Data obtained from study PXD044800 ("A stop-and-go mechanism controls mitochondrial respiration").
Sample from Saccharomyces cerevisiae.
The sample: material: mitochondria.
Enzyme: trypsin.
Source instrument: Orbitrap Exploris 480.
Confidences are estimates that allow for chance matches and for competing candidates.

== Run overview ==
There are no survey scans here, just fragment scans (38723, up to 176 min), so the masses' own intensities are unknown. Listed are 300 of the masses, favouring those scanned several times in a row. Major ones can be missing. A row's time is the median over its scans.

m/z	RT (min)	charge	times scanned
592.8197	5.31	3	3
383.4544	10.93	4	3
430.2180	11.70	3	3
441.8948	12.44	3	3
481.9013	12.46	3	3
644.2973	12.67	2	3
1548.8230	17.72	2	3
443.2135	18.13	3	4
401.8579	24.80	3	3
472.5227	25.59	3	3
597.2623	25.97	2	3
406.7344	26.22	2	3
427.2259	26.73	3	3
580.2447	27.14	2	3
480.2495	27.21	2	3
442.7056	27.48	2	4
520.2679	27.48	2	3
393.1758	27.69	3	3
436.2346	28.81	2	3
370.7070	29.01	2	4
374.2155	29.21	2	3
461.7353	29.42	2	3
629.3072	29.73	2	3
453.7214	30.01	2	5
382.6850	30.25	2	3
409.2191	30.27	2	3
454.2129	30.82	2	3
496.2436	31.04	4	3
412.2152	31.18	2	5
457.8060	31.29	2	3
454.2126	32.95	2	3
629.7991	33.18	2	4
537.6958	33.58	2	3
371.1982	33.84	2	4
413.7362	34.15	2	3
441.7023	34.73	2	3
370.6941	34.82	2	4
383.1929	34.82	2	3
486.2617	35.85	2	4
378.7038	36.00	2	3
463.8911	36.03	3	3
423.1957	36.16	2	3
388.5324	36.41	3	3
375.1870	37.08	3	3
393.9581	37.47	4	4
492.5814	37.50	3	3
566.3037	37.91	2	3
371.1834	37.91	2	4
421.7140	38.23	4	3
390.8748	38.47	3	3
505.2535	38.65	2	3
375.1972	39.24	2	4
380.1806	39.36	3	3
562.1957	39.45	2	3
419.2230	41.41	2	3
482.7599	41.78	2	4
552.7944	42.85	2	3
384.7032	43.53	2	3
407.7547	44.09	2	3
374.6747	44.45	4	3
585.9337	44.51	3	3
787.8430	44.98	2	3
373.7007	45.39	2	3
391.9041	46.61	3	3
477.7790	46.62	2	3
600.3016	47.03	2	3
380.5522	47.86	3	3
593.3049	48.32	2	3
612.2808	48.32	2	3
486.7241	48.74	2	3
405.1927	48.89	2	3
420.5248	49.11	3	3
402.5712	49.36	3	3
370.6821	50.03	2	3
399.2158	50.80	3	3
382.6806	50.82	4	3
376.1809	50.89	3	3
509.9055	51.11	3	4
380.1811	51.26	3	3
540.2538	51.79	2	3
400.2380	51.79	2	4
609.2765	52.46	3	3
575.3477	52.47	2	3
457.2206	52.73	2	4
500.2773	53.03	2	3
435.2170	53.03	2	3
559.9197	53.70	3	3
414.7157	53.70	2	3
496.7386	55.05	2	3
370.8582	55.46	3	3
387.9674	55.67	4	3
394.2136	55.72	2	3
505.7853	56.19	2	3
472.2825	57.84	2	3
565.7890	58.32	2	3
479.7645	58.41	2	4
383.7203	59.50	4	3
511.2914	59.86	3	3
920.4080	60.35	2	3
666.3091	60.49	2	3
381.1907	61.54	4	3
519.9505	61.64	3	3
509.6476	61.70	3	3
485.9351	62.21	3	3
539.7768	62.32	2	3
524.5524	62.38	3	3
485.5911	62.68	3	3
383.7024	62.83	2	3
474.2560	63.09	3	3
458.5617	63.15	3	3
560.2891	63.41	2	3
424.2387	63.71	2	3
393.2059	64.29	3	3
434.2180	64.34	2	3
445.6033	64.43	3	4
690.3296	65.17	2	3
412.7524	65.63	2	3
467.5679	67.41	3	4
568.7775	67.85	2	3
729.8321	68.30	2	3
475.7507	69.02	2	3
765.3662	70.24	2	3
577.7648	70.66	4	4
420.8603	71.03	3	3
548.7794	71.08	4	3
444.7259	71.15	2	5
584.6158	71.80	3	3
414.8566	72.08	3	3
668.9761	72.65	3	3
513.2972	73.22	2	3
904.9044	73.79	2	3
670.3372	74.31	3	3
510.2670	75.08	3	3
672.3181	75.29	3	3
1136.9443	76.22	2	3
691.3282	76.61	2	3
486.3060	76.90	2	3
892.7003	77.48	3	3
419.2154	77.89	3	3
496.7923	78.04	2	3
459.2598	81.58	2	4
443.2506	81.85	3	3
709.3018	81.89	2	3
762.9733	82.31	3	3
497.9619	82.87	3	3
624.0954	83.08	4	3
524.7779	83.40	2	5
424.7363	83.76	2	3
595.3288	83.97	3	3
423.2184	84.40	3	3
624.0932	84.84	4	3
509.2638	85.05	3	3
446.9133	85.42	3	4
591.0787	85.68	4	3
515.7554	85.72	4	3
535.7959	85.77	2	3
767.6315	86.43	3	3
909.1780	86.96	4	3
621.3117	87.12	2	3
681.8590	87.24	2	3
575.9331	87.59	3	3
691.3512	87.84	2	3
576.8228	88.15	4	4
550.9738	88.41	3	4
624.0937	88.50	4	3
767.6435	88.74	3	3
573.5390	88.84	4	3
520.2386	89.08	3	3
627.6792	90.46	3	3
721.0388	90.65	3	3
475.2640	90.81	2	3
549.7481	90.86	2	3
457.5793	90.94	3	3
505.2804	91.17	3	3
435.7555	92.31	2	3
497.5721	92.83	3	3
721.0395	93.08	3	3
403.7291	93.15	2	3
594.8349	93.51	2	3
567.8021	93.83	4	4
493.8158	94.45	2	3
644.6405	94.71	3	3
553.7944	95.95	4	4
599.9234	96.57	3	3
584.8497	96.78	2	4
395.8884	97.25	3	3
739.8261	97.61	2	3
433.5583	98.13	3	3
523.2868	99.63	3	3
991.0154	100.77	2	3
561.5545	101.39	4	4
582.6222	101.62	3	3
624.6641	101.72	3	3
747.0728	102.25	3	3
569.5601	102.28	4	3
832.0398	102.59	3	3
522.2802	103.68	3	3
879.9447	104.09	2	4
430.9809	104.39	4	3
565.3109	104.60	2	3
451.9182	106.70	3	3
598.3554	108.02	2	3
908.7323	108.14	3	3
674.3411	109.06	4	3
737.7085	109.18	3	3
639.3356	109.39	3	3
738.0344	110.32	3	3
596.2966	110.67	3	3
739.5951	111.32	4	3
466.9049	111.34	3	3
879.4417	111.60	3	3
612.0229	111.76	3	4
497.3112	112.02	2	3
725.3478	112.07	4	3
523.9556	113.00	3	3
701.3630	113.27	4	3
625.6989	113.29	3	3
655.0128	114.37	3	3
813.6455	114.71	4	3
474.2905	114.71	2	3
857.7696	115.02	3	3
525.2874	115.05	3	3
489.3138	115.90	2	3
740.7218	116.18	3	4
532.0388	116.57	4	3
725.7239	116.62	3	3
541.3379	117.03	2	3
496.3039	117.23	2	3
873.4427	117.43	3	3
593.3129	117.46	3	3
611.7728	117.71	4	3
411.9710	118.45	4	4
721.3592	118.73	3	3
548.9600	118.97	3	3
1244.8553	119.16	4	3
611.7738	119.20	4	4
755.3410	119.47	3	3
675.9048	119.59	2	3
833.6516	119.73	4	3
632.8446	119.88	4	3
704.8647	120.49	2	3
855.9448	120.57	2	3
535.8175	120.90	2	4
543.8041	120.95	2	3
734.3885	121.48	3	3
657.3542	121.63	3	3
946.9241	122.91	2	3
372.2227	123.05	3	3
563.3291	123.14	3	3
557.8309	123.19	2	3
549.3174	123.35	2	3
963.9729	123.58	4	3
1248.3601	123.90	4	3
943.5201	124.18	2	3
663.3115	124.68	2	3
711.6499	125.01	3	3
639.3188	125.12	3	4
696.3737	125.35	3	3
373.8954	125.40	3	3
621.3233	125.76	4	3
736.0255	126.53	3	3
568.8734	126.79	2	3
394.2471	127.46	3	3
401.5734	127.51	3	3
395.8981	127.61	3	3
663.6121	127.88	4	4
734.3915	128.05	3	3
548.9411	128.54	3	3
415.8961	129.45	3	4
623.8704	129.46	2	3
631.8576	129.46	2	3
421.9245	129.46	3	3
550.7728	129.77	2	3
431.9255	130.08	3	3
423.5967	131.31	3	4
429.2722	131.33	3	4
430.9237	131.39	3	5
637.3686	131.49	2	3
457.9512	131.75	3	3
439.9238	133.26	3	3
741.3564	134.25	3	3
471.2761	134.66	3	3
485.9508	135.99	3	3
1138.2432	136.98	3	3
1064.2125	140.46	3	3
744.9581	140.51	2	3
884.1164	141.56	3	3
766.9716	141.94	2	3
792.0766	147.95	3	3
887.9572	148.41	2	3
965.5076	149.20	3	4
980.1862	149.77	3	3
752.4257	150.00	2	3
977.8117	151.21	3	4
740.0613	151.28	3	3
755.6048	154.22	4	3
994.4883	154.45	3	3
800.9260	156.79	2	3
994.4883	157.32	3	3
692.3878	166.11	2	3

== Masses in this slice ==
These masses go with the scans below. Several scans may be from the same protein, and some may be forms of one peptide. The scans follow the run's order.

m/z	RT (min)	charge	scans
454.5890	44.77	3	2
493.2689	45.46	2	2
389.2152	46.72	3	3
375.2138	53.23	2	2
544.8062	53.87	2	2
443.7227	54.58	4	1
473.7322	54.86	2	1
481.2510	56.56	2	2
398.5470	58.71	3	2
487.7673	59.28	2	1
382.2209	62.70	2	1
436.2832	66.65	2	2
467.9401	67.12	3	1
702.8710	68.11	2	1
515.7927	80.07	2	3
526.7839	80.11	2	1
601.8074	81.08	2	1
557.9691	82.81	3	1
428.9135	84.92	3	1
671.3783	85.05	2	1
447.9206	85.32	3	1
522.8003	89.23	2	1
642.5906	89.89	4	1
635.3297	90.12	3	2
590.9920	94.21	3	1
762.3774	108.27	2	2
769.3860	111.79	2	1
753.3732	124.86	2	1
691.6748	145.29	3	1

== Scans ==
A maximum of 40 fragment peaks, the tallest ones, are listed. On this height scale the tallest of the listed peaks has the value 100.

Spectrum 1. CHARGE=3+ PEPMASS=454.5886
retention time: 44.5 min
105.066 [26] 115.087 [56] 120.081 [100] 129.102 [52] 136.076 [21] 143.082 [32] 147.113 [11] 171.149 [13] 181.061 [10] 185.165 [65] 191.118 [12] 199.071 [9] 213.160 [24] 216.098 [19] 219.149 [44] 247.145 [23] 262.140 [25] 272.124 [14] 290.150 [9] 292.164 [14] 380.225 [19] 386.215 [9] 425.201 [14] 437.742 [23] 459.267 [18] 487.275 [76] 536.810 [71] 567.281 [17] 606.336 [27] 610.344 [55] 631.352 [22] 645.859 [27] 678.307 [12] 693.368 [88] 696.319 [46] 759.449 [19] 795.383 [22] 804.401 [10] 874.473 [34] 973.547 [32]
Peak labels:
y1	147.113
y5	631.352
y6	759.449
y6(2+)	380.225
y7	874.473
y7(2+)	437.742
y8	973.547
y8(2+)	487.275
y9(2+)	536.810
y10(2+)	610.344
y11(2+)	645.859
b2	143.082
b3	290.150
y1-18	129.102
a2	115.087
FV-28 internal	219.149
FV internal	247.145
Imm-F	120.081
Match: AAFVVDKARQEK (0.99)
Protein: Prohibitin-2 (PHB2, P50085)

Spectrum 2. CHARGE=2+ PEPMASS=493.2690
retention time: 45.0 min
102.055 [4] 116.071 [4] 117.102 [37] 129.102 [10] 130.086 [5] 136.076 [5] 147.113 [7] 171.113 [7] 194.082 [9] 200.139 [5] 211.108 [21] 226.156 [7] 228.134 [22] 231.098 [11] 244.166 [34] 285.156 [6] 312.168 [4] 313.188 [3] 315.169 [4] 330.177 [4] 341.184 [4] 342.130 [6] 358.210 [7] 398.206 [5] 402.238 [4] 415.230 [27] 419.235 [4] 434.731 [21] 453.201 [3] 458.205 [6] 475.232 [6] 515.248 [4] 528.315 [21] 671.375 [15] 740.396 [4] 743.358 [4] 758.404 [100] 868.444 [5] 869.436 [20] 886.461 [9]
Peak labels:
y1	147.113
y2	244.166
y3	358.210
y4	415.230
y5	528.315
y6	671.375
y7	758.404
y8	886.461
b2	228.134
b3	315.169
y1-18	129.102
y1-17	130.086
y2-18	226.156
y3-17	341.184
y4-17	398.206
y7-18	740.396
y8-18	868.444
y8-17	869.436
y8-18(2+)	434.731
b2-17	211.108
a2	200.139
LG internal	171.113
SE[+14.0157] internal	231.098
LGN internal	285.156
Match: VQSE[+14.0157]LGNPK (0.90)
Protein: ATP synthase subunit 4, mitochondrial (ATP4, P05626)

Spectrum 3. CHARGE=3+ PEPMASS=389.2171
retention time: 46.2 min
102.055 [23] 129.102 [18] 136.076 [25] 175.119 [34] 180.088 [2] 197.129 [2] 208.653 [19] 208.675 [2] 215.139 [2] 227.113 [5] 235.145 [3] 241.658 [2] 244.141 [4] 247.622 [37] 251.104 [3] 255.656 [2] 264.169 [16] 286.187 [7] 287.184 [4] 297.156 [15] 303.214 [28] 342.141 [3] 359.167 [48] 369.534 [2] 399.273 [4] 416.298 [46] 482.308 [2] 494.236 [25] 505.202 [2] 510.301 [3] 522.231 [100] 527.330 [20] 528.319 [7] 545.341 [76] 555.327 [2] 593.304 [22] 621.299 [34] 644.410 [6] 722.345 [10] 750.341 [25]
Peak labels:
y1	175.119
y2	303.214
y3	416.298
y3(2+)	208.653
y4	545.341
y5	644.410
b2	244.141
b3	359.167
b3(2+)	180.088
b4	522.231
b5	621.299
b6	750.341
y2-17	286.187
y3-17	399.273
y4-18	527.330
y4-17	528.319
y4-18(2+)	264.169
b2-17	227.113
b3-17	342.141
b4-17	505.202
a4	494.236
a5	593.304
a6	722.345
Imm-E	102.055
Imm-Y	136.076
Match: SRDYVELKR (0.99)
Protein: Prohibitin-2 (PHB2, P50085)

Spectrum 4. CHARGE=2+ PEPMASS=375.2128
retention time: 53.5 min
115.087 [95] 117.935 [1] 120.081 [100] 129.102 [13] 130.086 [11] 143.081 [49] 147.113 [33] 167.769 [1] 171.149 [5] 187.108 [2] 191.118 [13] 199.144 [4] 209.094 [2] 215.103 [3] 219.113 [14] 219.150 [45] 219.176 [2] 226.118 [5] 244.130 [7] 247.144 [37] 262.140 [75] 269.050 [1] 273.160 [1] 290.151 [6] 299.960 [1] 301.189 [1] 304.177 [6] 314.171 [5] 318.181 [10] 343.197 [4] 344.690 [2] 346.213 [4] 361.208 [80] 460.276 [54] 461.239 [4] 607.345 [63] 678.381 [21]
Against scan 1, this peptide measures about 612.33 Da lighter. Recurring here: that scan's b2, b3 and y1. Moved by the same mass, divided by the ion's charge: that scan's y7 to 262.140 (y2 here), y8 to 361.208 (y3 here), y10(2+) to 304.177 (y5(2+) here).
Peak labels:
y1	147.113
y2	262.140
y3	361.208
y4	460.276
y5	607.345
y5(2+)	304.177
y6	678.381
b2	143.081
b3	290.151
y1-18	129.102
y1-17	130.086
y2-18	244.130
y3-18	343.197
a2	115.087
VV-28 internal	171.149
VD-28 internal	187.108
AF-28 internal	191.118
VV internal	199.144
VD internal	215.103
AF internal	219.113
FV-28 internal	219.150
FV internal	247.144
VVD internal	314.171
AFV internal	318.181
FVV internal	346.213
FVVD internal	461.239
Imm-F	120.081
Match: AAFVVDK (0.99)
Protein: Prohibitin-2 (PHB2, P50085)

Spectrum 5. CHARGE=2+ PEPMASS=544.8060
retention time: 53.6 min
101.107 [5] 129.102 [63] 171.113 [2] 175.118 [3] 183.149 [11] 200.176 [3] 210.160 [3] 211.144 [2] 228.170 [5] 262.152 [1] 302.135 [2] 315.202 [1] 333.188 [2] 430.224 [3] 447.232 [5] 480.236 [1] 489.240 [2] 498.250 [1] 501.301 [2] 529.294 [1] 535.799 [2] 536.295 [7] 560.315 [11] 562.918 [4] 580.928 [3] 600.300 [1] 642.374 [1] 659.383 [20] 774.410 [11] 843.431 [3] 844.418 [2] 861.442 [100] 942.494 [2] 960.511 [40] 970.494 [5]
Peak labels:
y1	175.118
y2	262.152
y3	333.188
y4	447.232
y5	560.315
y6	659.383
y7	774.410
y8	861.442
y9	960.511
b2	228.170
b3	315.202
b4	430.224
b5	529.294
y8-18	843.431
y8-17	844.418
y9-18	942.494
b2-18	210.160
b2-17	211.144
a1	101.107
a2	200.176
a5	501.301
precursor-18(2+)	535.799
precursor-17(2+)	536.295
VSD internal	302.135
Match: KVSDVLNASR (0.99)
Protein: ATP synthase subunit 4, mitochondrial (ATP4, P05626)

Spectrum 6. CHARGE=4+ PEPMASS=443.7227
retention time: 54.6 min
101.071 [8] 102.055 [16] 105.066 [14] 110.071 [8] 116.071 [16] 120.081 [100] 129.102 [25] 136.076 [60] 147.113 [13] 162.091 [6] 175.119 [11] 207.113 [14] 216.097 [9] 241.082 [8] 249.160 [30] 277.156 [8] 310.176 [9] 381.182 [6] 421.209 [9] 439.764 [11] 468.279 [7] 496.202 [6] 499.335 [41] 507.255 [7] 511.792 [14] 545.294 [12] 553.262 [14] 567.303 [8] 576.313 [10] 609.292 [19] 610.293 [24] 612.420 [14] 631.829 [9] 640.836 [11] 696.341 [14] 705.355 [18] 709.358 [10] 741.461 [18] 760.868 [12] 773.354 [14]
Peak labels:
y1	175.119
y4	499.335
y5	612.420
y6	741.461
y7(2+)	439.764
y8(2+)	468.279
y9(2+)	511.792
y10(2+)	576.313
y11(2+)	640.836
y12(2+)	705.355
y10-18(2+)	567.303
y11-18(2+)	631.829
y13-17(2+)	760.868
a2	207.113
SQ internal	216.097
Imm-Q	101.071
Imm-E	102.055
Imm-H	110.071
Imm-F	120.081
Match: FSQEEESGHEIPVKR (0.99)
Protein: Inner membrane assembly complex subunit 17 (INA17, Q02888)

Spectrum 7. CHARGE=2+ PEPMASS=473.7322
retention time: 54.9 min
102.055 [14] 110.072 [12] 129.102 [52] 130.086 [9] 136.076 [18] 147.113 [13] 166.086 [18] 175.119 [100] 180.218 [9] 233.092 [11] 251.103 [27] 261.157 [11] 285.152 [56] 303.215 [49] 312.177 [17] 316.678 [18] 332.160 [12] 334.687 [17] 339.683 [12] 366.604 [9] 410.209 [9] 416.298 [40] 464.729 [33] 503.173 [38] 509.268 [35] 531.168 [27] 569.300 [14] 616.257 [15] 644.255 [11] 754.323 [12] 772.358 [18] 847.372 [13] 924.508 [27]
Against scan 3, the neutral mass is about 219.18 Da lighter. Recurring here: that scan's y1, y2 and y3. Moved by the same mass: scan 3's b6 to 531.168 (b4 here).
Peak labels:
y1	175.119
y2	303.215
y3	416.298
y4	569.300
y4(2+)	285.152
y5(2+)	334.687
b4	531.168
b5	644.255
a2	251.103
a4	503.173
a5	616.257
precursor-18(2+)	464.729
Imm-Y	136.076
Match: DYVELKR with an aluminium ion in place of three protons (+23.958 Da); the site is not settled (0.90)
Protein: Prohibitin-2 (PHB2, P50085)

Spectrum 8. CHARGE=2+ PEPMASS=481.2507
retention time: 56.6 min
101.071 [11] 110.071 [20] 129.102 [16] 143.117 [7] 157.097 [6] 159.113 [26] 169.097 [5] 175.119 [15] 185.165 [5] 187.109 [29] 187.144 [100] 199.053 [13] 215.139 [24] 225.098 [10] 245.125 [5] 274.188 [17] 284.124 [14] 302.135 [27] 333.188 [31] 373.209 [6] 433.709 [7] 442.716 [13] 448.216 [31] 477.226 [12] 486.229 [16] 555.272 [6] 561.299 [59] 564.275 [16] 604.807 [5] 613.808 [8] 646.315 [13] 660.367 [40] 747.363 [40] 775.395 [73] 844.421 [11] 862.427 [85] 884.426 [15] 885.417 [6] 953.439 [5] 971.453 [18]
Peak labels:
y1	175.119
y3	333.188
y4	448.216
y5	561.299
y6	660.367
y7	775.395
y8	862.427
b2	187.109
b3	302.135
y2-17	245.125
y8-18	844.421
b2-18	169.097
b3-18	284.124
a2	159.113
Match: VSDVLN[+0.9840]ASR (0.99)
Protein: ATP synthase subunit 4, mitochondrial (ATP4, P05626)

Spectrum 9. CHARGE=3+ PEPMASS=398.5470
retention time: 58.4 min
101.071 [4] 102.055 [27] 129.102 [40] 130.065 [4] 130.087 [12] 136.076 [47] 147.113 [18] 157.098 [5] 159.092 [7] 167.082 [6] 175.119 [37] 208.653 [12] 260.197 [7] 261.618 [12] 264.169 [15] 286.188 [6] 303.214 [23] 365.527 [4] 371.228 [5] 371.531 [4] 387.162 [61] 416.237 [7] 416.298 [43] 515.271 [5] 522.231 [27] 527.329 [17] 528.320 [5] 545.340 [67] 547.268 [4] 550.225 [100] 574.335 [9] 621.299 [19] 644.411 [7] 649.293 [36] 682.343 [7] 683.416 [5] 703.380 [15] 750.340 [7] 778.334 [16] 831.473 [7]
Compared with scan 3, the neutral mass is about 27.99 Da heavier. Recurring here: scan 3's y1, y2, y3, y3(2+), y4 and y5. Moved by the same mass: that scan's b3 to 387.162, b4 to 550.225, b5 to 649.293, b6 to 778.334.
Peak labels:
y1	175.119
y2	303.214
y3	416.298
y3(2+)	208.653
y4	545.340
y5	644.411
b3	387.162
b4	550.225
b5	649.293
b6	778.334
y2-17	286.188
y4-18	527.329
y4-18(2+)	264.169
a4	522.231
a5	621.299
a6	750.340
ELK internal	371.228
Imm-E	102.055
Imm-Y	136.076
Match: [+27.9949]-SRDYVELKR (0.85)
Protein: Prohibitin-2 (PHB2, P50085)

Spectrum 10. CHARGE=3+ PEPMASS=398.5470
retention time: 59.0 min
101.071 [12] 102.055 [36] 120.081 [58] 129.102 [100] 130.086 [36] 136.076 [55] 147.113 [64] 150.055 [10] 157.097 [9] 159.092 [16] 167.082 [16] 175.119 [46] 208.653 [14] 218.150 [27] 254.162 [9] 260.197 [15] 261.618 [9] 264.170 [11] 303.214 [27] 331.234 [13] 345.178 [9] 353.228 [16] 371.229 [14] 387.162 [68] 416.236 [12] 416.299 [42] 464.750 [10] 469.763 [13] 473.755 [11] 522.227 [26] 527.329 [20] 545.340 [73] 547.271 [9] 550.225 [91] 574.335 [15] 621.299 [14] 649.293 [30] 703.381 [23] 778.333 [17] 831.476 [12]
Same precursor as scan 9. Shared peaks include that scan's b4, b5, b6, y1, y2, y3, y3(2+) and y4.
Peak labels:
y1	175.119
y2	303.214
y3	416.299
y3(2+)	208.653
y4	545.340
b3	387.162
b4	550.225
b5	649.293
b6	778.333
y4-18	527.329
y4-18(2+)	264.170
a4	522.227
a5	621.299
ELK internal	371.229
Imm-E	102.055
Imm-Y	136.076
Match: [+27.9949]-SRDYVELKR (0.75); alternatively S[+27.9949]RDYVELKR (0.05)
Same sequence; the site is what is uncertain.
Protein: Prohibitin-2 (PHB2, P50085)

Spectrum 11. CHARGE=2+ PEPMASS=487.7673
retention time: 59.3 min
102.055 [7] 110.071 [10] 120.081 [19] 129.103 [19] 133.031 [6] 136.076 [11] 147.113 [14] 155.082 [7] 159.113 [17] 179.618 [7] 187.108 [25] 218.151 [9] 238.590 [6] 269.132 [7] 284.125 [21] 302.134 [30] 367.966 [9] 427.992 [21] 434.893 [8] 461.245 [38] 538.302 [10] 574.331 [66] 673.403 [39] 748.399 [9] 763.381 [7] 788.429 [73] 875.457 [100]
Relative to scan 8, the neutral mass is about 13.03 Da heavier. Shared peaks include that scan's b2 and b3. Shifted by that mass: that scan's y4 to 461.245, y5 to 574.331, y6 to 673.403, y7 to 788.429, y8 to 875.457.
Peak labels:
y4	461.245
y5	574.331
y6	673.403
y7	788.429
y8	875.457
b2	187.108
b3	302.134
b3-18	284.125
a2	159.113
Match: VSDVLNASR[+14.0157] (0.85)
Protein: ATP synthase subunit 4, mitochondrial (ATP4, P05626)

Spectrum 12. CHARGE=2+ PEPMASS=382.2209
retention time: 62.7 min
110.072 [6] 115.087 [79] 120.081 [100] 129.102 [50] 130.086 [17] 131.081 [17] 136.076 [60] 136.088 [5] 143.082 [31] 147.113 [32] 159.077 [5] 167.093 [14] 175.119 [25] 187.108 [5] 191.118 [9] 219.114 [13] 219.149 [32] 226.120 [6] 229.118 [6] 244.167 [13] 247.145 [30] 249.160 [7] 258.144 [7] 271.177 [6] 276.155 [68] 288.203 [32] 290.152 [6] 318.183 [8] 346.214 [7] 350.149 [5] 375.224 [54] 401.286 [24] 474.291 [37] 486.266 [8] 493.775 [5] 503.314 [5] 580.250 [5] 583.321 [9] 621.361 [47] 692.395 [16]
Peak labels: nothing assigned
Match: unidentified

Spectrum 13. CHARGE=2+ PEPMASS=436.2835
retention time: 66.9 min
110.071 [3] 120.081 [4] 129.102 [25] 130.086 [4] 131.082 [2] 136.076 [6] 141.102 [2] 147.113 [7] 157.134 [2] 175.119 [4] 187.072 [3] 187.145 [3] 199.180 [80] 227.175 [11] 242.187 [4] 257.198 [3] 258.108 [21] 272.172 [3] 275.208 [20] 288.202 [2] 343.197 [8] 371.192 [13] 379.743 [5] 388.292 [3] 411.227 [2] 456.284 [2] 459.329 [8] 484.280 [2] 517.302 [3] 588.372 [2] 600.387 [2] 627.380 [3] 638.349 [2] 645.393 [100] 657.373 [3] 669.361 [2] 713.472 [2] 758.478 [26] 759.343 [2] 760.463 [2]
Peak labels:
y1	147.113
y2	275.208
y3	388.292
y4	459.329
y5	588.372
y6	645.393
y7	758.478
y7(2+)	379.743
b2	227.175
b5	484.280
y1-18	129.102
y1-17	130.086
y2-18	257.198
y6-18	627.380
a2	199.180
a5	456.284
GE internal	187.072
IK internal	242.187
GEA internal	258.108
IGEA internal	371.192
Match: LIGEAIKK (0.99)
Protein: Prohibitin-2 (PHB2, P50085)

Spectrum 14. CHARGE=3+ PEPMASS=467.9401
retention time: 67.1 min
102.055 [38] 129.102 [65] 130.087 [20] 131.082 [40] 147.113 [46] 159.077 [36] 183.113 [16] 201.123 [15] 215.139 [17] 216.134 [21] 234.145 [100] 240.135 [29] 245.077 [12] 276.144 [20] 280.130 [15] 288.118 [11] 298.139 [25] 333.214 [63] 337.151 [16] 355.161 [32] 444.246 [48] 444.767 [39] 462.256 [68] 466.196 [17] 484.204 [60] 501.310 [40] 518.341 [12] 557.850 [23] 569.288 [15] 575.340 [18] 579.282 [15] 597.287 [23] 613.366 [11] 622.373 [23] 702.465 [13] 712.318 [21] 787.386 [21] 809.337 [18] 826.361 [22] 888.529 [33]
Peak labels:
y4	518.341
y6	702.465
y8	888.529
y8(2+)	444.767
y9(2+)	501.310
y10(2+)	557.850
y11(2+)	622.373
b2	159.077
b3	288.118
y11-18(2+)	613.366
a2	131.082
Imm-E	102.055
Match: SAELIGEAIKKSR (0.99)
Protein: Prohibitin-2 (PHB2, P50085)

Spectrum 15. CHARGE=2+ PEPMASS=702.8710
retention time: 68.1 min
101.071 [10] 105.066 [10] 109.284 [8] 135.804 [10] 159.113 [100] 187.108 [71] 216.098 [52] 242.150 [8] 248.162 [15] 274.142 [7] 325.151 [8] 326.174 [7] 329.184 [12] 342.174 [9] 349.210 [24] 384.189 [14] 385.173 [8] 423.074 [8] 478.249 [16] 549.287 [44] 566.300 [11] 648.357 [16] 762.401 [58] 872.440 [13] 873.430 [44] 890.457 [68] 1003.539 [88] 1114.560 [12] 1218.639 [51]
Peak labels:
y2	248.162
y3	349.210
y4	478.249
y5	549.287
y6	648.357
y7	762.401
y8	890.457
y9	1003.539
y10(2+)	566.300
y11	1218.639
b2	187.108
b3	274.142
y8-18	872.440
y8-17	873.430
y10-17	1114.560
b4-18	384.189
b4-17	385.173
a2	159.113
SQ internal	216.098
QL internal	242.150
SQL internal	329.184
Imm-Q	101.071
Match: SVSQLQNVAETTK (0.99)
Protein: ATP synthase subunit 4, mitochondrial (ATP4, P05626)

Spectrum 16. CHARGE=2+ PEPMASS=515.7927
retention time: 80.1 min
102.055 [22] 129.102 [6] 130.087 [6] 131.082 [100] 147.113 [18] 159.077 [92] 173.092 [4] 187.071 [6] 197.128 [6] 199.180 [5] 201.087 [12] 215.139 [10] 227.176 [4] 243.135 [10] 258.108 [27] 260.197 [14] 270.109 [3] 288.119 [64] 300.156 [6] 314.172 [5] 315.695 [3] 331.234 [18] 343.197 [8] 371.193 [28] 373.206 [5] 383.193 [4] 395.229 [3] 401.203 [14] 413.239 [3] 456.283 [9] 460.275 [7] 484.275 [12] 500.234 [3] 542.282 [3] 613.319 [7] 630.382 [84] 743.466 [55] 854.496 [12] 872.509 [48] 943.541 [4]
Against scan 14, the neutral mass is about 371.23 Da lighter. Recurring here: scan 14's b2 and b3. Shifted by that mass, divided by the ion's charge: scan 14's y4 to 147.113 (y1 here), y6 to 331.234 (y3 here), y9(2+) to 315.695 (y6(2+) here).
Peak labels:
y1	147.113
y2	260.197
y3	331.234
y4	460.275
y6	630.382
y6(2+)	315.695
y7	743.466
y8	872.509
y9	943.541
b2	159.077
b3	288.119
b4	401.203
y1-18	129.102
y1-17	130.087
y8-18	854.496
b3-18	270.109
b4-18	383.193
a2	131.082
a4	373.206
AE-28 internal	173.092
GE internal	187.071
LI-28 internal	199.180
AE internal	201.087
EL-28 internal	215.139
LI internal	227.176
EL internal	243.135
GEA internal	258.108
IGE internal	300.156
AEL internal	314.172
IGEA internal	371.193
ELIG internal	413.239
Imm-E	102.055
Match: SAELIGEAIK (0.99)
Protein: Prohibitin-2 (PHB2, P50085)

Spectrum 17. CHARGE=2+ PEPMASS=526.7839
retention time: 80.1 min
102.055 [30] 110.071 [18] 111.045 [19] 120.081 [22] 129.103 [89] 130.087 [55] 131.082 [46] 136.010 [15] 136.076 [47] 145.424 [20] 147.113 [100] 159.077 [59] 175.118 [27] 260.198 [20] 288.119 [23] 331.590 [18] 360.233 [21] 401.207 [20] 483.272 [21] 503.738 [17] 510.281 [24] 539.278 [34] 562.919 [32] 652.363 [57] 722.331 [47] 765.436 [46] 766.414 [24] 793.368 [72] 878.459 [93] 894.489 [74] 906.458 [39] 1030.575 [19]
Compared with scan 16, the neutral mass is about 21.98 Da heavier. The peaks in common include that scan's b2, b3, b4, y1 and y2. Moved by the same mass: that scan's y6 to 652.363, y7 to 765.436, y8 to 894.489.
Peak labels:
y1	147.113
y2	260.198
y5	539.278
y6	652.363
y7	765.436
y8	894.489
y9(2+)	483.272
b2	159.077
b3	288.119
b4	401.207
b7	722.331
b8	793.368
b9	906.458
y1-18	129.103
y1-17	130.087
a2	131.082
a9	878.459
Imm-E	102.055
Match: SAELIGEAIK with a sodium ion in place of a proton (+21.982 Da) (unlocalised) (0.90)
Protein: Prohibitin-2 (PHB2, P50085)

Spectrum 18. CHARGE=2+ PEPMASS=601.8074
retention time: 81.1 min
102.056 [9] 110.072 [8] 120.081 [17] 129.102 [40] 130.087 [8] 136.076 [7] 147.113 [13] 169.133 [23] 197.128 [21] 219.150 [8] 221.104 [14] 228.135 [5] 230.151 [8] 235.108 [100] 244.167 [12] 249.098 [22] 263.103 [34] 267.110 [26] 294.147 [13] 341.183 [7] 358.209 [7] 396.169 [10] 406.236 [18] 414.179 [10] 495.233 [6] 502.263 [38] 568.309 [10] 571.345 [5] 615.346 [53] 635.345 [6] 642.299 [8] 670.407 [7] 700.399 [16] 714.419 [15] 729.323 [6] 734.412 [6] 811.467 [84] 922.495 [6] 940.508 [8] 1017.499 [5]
Peak labels:
y1	147.113
y2	244.167
y3	358.209
y5	502.263
y6	615.346
y7	714.419
y8	811.467
y8(2+)	406.236
y9	940.508
b2	263.103
y1-18	129.102
y1-17	130.087
y3-17	341.183
y9-18	922.495
a2	235.108
PV-28 internal	169.133
PV internal	197.128
PVIGSN internal	568.309
Imm-E	102.056
Imm-F	120.081
Match: DFEPVIGSNPK (0.99)
Protein: Uncharacterized protein YKL065W-A (YKL065W-A, Q2V2P2)
Further peaks fit a co-eluting peptide: EHFVESPDKVDLIM[+15.9949]K, 3+, precursor 601.64. Ions: b2 267.110, y2 294.147, b3 414.179, y5 635.345, b6 729.323, y6 734.412

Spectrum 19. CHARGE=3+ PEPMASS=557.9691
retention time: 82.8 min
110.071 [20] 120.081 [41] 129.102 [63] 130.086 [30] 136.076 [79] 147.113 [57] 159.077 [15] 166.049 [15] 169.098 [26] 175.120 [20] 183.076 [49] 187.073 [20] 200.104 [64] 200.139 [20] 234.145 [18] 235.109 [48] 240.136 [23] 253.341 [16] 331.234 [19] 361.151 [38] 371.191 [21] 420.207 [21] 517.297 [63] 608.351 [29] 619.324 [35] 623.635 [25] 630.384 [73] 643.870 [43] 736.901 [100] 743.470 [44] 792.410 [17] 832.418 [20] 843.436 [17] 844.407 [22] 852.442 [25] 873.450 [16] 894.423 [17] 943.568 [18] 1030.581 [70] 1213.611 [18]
Against scan 16, this peptide measures about 641.31 Da heavier. The peaks in common include that scan's y1, y3, y6 and y7.
Peak labels:
y1	147.113
y3	331.234
y5	517.297
y6	630.384
y7	743.470
y10	1030.581
y11(2+)	608.351
y12(2+)	643.870
y14(2+)	736.901
b2	200.104
y1-18	129.102
y1-17	130.086
b2-17	183.076
SA internal	159.077
GE internal	187.073
IGEA internal	371.191
Match: AQGEAK[+57.0215]SAELIGEAIK (0.75)
Protein: Prohibitin-2 (PHB2, P50085), if the peptide is right

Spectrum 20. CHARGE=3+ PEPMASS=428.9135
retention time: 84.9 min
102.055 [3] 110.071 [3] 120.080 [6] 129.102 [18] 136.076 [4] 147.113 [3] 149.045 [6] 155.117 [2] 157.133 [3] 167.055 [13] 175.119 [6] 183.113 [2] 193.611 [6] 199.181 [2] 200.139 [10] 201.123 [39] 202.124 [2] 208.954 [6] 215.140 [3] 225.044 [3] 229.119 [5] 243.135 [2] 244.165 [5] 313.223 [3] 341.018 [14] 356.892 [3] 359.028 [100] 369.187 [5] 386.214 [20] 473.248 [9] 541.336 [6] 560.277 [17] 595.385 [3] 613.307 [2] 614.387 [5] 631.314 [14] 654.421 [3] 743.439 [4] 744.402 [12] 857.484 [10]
Peak labels:
y1	175.119
y3	386.214
y3(2+)	193.611
y4	473.248
y5	560.277
y6	631.314
y7	744.402
y8	857.484
b2	229.119
b5	541.336
b6	654.421
y3-17	369.187
y6-18	613.307
a2	201.123
AK internal	200.139
IAK internal	313.223
a2 13C	202.124
Match: DIAKILASSPNR (0.99)
Protein: Prohibitin-2 (PHB2, P50085)

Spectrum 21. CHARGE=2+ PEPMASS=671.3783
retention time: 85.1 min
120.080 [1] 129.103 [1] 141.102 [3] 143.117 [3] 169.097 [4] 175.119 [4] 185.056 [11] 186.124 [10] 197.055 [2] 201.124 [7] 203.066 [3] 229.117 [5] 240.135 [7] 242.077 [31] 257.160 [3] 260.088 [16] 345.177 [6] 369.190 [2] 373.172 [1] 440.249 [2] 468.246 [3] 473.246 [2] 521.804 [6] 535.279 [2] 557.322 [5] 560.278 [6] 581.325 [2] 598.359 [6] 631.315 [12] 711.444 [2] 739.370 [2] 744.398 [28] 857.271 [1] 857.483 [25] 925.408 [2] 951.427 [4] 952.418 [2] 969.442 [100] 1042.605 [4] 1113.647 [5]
Relative to scan 20, the neutral mass is about 57.02 Da heavier. Shared peaks include scan 20's b2, y1, y4, y5, y6, y7 and y8. Moved by the same mass: scan 20's b5 to 598.359, b6 to 711.444.
Peak labels:
y1	175.119
y4	473.246
y5	560.278
y6	631.315
y7	744.398
y8	857.483
y9	1042.605
y9(2+)	521.804
y10(2+)	557.322
b2	229.117
b5	598.359
b6	711.444
y3-17	369.190
b4-17	468.246
b5-17	581.325
a2	201.124
Match: DIAK[+57.0215]ILASSPNR (0.90)
Protein: Prohibitin-2 (PHB2, P50085)

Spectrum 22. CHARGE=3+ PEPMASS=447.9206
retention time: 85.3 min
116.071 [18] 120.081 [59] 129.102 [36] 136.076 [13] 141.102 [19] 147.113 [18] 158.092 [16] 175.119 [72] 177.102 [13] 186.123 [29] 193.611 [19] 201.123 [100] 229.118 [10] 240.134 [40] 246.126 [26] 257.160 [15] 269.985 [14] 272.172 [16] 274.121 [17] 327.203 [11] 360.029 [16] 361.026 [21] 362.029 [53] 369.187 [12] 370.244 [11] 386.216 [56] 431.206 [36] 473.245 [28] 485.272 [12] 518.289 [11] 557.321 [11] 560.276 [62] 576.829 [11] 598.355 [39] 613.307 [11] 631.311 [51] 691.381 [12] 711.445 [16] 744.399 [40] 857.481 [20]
Same neutral mass as scan 21, at another charge and at about the same time. Shared peaks include that scan's b6, y1, y4, y5, y6, y7, y8 and y10(2+).
Peak labels:
y1	175.119
y3	386.216
y3(2+)	193.611
y4	473.245
y5	560.276
y6	631.311
y7	744.399
y8	857.481
y10(2+)	557.321
b2	229.118
b4	485.272
b5	598.355
b6	711.445
y1-17	158.092
y3-17	369.187
y6-18	613.307
b10-18(2+)	518.289
a2	201.123
AK[+57.0215] internal	257.160
IAK[+57.0215] internal	370.244
Match: DIAK[+57.0215]ILASSPNR (0.75)
Protein: Prohibitin-2 (PHB2, P50085), if the peptide is right

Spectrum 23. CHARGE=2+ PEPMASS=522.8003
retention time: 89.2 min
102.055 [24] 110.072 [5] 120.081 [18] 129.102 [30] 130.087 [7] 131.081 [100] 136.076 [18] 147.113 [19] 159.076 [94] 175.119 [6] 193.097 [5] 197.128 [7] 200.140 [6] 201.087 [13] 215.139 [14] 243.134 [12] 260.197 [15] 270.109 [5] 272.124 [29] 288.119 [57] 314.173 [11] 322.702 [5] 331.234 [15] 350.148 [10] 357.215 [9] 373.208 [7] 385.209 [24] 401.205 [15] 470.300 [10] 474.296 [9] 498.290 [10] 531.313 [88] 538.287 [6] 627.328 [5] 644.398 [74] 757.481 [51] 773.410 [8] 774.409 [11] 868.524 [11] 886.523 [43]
Relative to scan 16, the neutral mass is about 14.02 Da heavier. Shared peaks include scan 16's b2, b3, b4, y1, y2 and y3. Shifted by that mass, divided by the ion's charge: that scan's y4 to 474.296, y6 to 644.398, y6(2+) to 322.702, y7 to 757.481, y8 to 886.523.
Peak labels:
y1	147.113
y2	260.197
y3	331.234
y4	474.296
y5	531.313
y6	644.398
y6(2+)	322.702
y7	757.481
y8	886.523
b2	159.076
b3	288.119
b4	401.205
y1-18	129.102
y1-17	130.087
b3-18	270.109
a2	131.081
a4	373.208
AE internal	201.087
EL-28 internal	215.139
EL internal	243.134
GE[+14.0157]A internal	272.124
AEL internal	314.173
IGE[+14.0157]A internal	385.209
Imm-E	102.055
Match: SAELIGE[+14.0157]AIK (0.90)
Protein: Prohibitin-2 (PHB2, P50085)

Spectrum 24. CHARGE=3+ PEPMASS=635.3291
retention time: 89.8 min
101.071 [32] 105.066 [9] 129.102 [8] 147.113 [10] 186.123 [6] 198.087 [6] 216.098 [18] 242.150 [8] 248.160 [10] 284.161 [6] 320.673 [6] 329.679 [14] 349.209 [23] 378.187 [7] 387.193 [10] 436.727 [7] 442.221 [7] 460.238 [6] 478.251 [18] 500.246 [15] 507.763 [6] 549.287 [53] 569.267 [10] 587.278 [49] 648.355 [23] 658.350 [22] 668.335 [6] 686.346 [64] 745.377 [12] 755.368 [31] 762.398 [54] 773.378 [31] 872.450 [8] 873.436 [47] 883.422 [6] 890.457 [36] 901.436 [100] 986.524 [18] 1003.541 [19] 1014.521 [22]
Compared with scan 15, the neutral mass is about 499.24 Da heavier. Shared peaks include scan 15's y2, y3, y4, y5, y6, y7, y8 and y9. Shifted by that mass: scan 15's b2 to 686.346 (b6 here), b3 to 773.378 (b7 here).
Peak labels:
y1	147.113
y2	248.160
y3	349.209
y4	478.251
y5	549.287
y6	648.355
y7	762.398
y8	890.457
y9	1003.541
b4	500.246
b5	587.278
b6	686.346
b7	773.378
b7(2+)	387.193
b8	901.436
b9	1014.521
b9(2+)	507.763
y1-18	129.102
y4-18	460.238
y7-17	745.377
y8-18	872.450
y8-17	873.436
y8-18(2+)	436.727
b5-18	569.267
b6-18	668.335
b7-18	755.368
b7-18(2+)	378.187
b8-18	883.422
b8-18(2+)	442.221
a6	658.350
a9	986.524
SQ-18 internal	198.087
SQ internal	216.098
QL internal	242.150
Imm-Q	101.071
Match: DRIDSVSQLQNVAETTK (0.99)
Protein: ATP synthase subunit 4, mitochondrial (ATP4, P05626)

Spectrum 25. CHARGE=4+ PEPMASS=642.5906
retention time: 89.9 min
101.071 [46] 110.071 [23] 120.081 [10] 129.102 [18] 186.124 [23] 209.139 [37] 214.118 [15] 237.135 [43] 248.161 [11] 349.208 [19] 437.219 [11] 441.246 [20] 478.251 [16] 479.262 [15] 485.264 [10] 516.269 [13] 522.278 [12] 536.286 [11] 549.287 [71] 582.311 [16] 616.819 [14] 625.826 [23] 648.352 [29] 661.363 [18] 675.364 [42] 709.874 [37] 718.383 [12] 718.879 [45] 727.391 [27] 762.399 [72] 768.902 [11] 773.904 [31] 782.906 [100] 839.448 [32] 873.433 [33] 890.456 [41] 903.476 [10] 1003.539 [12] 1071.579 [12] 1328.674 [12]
Relative to scan 24, this peptide measures about 663.37 Da heavier. Shared peaks include that scan's y2, y3, y4, y5, y6, y7, y8 and y9. Moved by the same mass, divided by the ion's charge: that scan's b7(2+) to 718.879 (b13(2+) here), b9(2+) to 839.448 (b15(2+) here).
Peak labels:
y2	248.161
y3	349.208
y4	478.251
y5	549.287
y6	648.352
y7	762.399
y8	890.456
y9	1003.539
b2	237.135
b4	437.219
b5	536.286
b10(2+)	582.311
b11(2+)	625.826
b12(2+)	675.364
b13(2+)	718.879
b14(2+)	782.906
b14(3+)	522.278
b15(2+)	839.448
b16(2+)	903.476
y1-18	129.102
y8-17	873.433
b11-18(2+)	616.819
b13-18(2+)	709.874
b14-18(2+)	773.904
a2	209.139
NV-28 internal	186.124
NV internal	214.118
Imm-Q	101.071
Imm-H	110.071
Match: HVEAVKDRIDSVSQLQNVAETTK (0.99)
Protein: ATP synthase subunit 4, mitochondrial (ATP4, P05626)

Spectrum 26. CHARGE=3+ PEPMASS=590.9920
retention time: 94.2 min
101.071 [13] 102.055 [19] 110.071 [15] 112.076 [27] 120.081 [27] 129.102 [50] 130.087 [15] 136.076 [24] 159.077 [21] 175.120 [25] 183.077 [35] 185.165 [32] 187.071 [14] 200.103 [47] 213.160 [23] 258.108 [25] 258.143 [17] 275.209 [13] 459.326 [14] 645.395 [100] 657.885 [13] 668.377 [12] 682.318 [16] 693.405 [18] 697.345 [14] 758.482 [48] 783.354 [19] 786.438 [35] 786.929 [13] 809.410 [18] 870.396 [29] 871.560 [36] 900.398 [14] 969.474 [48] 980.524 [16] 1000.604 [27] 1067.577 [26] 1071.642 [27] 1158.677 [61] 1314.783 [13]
Relative to scan 13, this peptide measures about 899.40 Da heavier. Recurring here: scan 13's y2, y4, y6 and y7.
Peak labels:
y2	275.209
y4	459.326
y6	645.395
y7	758.482
y8	871.560
y9	1000.604
y10	1071.642
y11	1158.677
y12(2+)	657.885
y13(2+)	693.405
y15(2+)	786.438
b2	200.103
b9	900.398
y1-18	129.102
y1-17	130.087
b2-17	183.077
b7-18	682.318
SA internal	159.077
GE internal	187.071
GEA internal	258.108
Imm-Q	101.071
Imm-E	102.055
Match: AQGEAK[+27.9949]SAELIGEAIKK (0.90)
Protein: Prohibitin-2 (PHB2, P50085)

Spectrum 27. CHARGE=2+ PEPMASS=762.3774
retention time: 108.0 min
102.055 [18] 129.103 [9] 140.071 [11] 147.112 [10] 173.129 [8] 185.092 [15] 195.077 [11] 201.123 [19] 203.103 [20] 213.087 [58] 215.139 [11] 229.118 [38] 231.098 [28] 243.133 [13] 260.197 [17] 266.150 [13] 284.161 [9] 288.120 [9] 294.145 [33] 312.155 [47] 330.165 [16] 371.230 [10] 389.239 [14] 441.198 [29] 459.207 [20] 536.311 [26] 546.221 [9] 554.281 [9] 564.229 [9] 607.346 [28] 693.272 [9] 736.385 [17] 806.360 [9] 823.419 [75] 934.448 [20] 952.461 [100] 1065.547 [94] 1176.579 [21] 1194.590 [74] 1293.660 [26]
Peak labels:
y1	147.112
y2	260.197
y3	389.239
y4	536.311
y5	607.346
y6	736.385
y7	823.419
y8	952.461
y9	1065.547
y10	1194.590
y11	1293.660
b2	231.098
b3	330.165
b4	459.207
y1-18	129.103
y3-18	371.230
y8-18	934.448
y10-18	1176.579
b2-18	213.087
b3-18	312.155
b4-18	441.198
b5-18	554.281
a1	102.055
a2	203.103
TV-28 internal	173.129
TV internal	201.123
EL-28 internal	215.139
VE internal	229.118
EL internal	243.133
SEA internal	288.120
Match: ETVELESEAFELK (0.99)
Protein: ATP synthase subunit 4, mitochondrial (ATP4, P05626)

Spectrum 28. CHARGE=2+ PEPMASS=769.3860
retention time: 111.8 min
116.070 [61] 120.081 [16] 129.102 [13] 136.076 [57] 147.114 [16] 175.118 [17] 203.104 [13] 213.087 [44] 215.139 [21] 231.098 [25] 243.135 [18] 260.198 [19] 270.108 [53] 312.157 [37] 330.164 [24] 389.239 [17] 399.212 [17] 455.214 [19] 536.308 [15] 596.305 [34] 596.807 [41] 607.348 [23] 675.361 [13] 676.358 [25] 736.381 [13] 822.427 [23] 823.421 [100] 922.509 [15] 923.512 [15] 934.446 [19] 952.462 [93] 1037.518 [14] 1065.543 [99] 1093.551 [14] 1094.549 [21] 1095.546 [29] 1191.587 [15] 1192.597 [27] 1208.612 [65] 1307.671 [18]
Relative to scan 27, the neutral mass is about 14.02 Da heavier. Shared peaks include scan 27's y2, y3, y4, y5, y6, y7, y8 and y9. Shifted by that mass: that scan's y10 to 1208.612, y11 to 1307.671.
Peak labels:
y1	147.114
y2	260.198
y3	389.239
y4	536.308
y5	607.348
y6	736.381
y7	823.421
y8	952.462
y9	1065.543
y10	1208.612
y11	1307.671
b2	231.098
b3	330.164
y1-18	129.102
y8-18	934.446
y10-17	1191.587
b2-18	213.087
b3-18	312.157
b4-18	455.214
a2	203.104
VE[+14.0157]-28 internal	215.139
VE[+14.0157] internal	243.135
Imm-F	120.081
Match: ETVE[+14.0157]LESEAFELK (0.90)
Protein: ATP synthase subunit 4, mitochondrial (ATP4, P05626)

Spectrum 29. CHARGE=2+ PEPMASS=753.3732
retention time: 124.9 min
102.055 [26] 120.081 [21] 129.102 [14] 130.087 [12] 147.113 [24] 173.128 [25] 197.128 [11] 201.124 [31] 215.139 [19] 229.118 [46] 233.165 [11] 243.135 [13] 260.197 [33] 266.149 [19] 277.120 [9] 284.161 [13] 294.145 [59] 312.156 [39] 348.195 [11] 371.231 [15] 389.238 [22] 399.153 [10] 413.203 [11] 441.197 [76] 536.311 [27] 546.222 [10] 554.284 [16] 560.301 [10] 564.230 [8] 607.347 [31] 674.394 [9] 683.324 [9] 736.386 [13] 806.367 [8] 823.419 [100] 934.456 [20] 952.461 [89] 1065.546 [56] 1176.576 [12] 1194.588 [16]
Against scan 27, the neutral mass is about 18.01 Da lighter. Recurring here: scan 27's y3, y4, y5, y6, y7, y8, y9 and y10. Shifted by that mass: that scan's b3 to 312.156, b4 to 441.197.
Peak labels:
y1	147.113
y2	260.197
y3	389.238
y4	536.311
y5	607.347
y6	736.386
y7	823.419
y8	952.461
y9	1065.546
y10	1194.588
b3	312.156
b4	441.197
b5	554.284
b6	683.324
y1-18	129.102
y1-17	130.087
y3-18	371.231
y8-18	934.456
y10-18	1176.576
b3-18	294.145
a3	284.161
a4	413.203
TV-28 internal	173.128
TV internal	201.124
EL-28 internal	215.139
VE internal	229.118
EL internal	243.135
FE internal	277.120
Imm-E	102.055
Imm-F	120.081
Match: [-18.0106]-ETVELESEAFELK (0.75)
Protein: ATP synthase subunit 4, mitochondrial (ATP4, P05626), if the peptide is right

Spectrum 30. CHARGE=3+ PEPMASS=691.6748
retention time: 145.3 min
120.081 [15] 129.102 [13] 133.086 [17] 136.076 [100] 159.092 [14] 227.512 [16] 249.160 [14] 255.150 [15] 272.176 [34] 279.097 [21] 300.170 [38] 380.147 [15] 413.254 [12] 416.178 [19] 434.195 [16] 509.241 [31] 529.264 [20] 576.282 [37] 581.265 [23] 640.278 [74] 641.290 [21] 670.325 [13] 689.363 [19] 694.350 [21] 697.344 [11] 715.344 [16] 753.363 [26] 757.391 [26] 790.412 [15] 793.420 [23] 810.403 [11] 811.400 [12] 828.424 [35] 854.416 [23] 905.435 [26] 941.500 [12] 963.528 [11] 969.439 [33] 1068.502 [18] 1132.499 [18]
Peak labels:
y4	509.241
y5	640.278
y6	753.363
y7	854.416
y8	969.439
y9	1132.499
b2	300.170
b3	413.254
b6	757.391
b7	828.424
b8	941.500
y1-18	129.102
y5-64	576.282
y6-64	689.363
y7-64	790.412
y8-64	905.435
y9-64	1068.502
b7-18	810.403
b7-17	811.400
a2	272.176
YD internal	279.097
YDT internal	380.147
SQEA internal	416.178
Imm-Y	136.076
Imm-W	159.092
Match: WLISQEAIYDTIMNM[+15.9949]TK (0.95)
Protein: ATP synthase subunit a (ATP6, P00854)

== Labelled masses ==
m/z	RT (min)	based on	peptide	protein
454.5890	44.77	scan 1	AAFVVDKARQEK	PHB2
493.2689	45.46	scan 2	VQSE[+14.0157]LGNPK	ATP4
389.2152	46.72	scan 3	SRDYVELKR	PHB2
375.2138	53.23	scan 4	AAFVVDK	PHB2
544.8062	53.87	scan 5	KVSDVLNASR	ATP4
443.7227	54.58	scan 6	FSQEEESGHEIPVKR	INA17
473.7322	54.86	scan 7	DYVELKR plus an aluminium ion in place of three protons (+23.958 Da), site not determined	PHB2
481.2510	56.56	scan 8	VSDVLN[+0.9840]ASR	ATP4
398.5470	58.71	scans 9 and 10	[+27.9949]-SRDYVELKR	PHB2
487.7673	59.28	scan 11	VSDVLNASR[+14.0157]	ATP4
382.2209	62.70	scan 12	unlabelled	-
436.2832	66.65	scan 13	LIGEAIKK	PHB2
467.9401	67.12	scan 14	SAELIGEAIKKSR	PHB2
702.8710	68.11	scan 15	SVSQLQNVAETTK	ATP4
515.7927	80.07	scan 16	SAELIGEAIK	PHB2
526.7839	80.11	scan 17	SAELIGEAIK with a sodium ion in place of a proton (+21.982 Da) (unlocalised)	PHB2
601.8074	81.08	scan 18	DFEPVIGSNPK	YKL065W-A
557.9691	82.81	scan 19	AQGEAK[+57.0215]SAELIGEAIK (uncertain)	PHB2, if the peptide is right
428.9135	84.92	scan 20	DIAKILASSPNR	PHB2
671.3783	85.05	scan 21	DIAK[+57.0215]ILASSPNR	PHB2
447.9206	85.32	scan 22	DIAK[+57.0215]ILASSPNR (uncertain)	PHB2, if the peptide is right
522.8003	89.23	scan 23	SAELIGE[+14.0157]AIK	PHB2
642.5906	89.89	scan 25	HVEAVKDRIDSVSQLQNVAETTK	ATP4
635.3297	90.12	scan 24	DRIDSVSQLQNVAETTK	ATP4
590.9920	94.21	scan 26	AQGEAK[+27.9949]SAELIGEAIKK	PHB2
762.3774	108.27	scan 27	ETVELESEAFELK	ATP4
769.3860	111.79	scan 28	ETVE[+14.0157]LESEAFELK	ATP4
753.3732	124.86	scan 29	[-18.0106]-ETVELESEAFELK (uncertain)	ATP4, if the peptide is right
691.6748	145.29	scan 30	WLISQEAIYDTIMNM[+15.9949]TK	ATP6

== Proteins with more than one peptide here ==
- Scans 1, 3, 4, 7, 9, 10, 13, 14, 16, 17, 20, 21, 23 and 26: 9 peptides of Prohibitin-2 (PHB2, P50085). These scans cover residues 227-238, 245-270 and 276-287 of its 310 residues. Scans 19 and 22 may belong here too.
- Scans 2, 5, 8, 11, 15, 24, 25, 27 and 28: 7 peptides of ATP synthase subunit 4, mitochondrial (ATP4, P05626). These scans cover residues 122-131, 134-156, 164-176 and 215-223 of its 244 residues. Scan 29 may belong here too.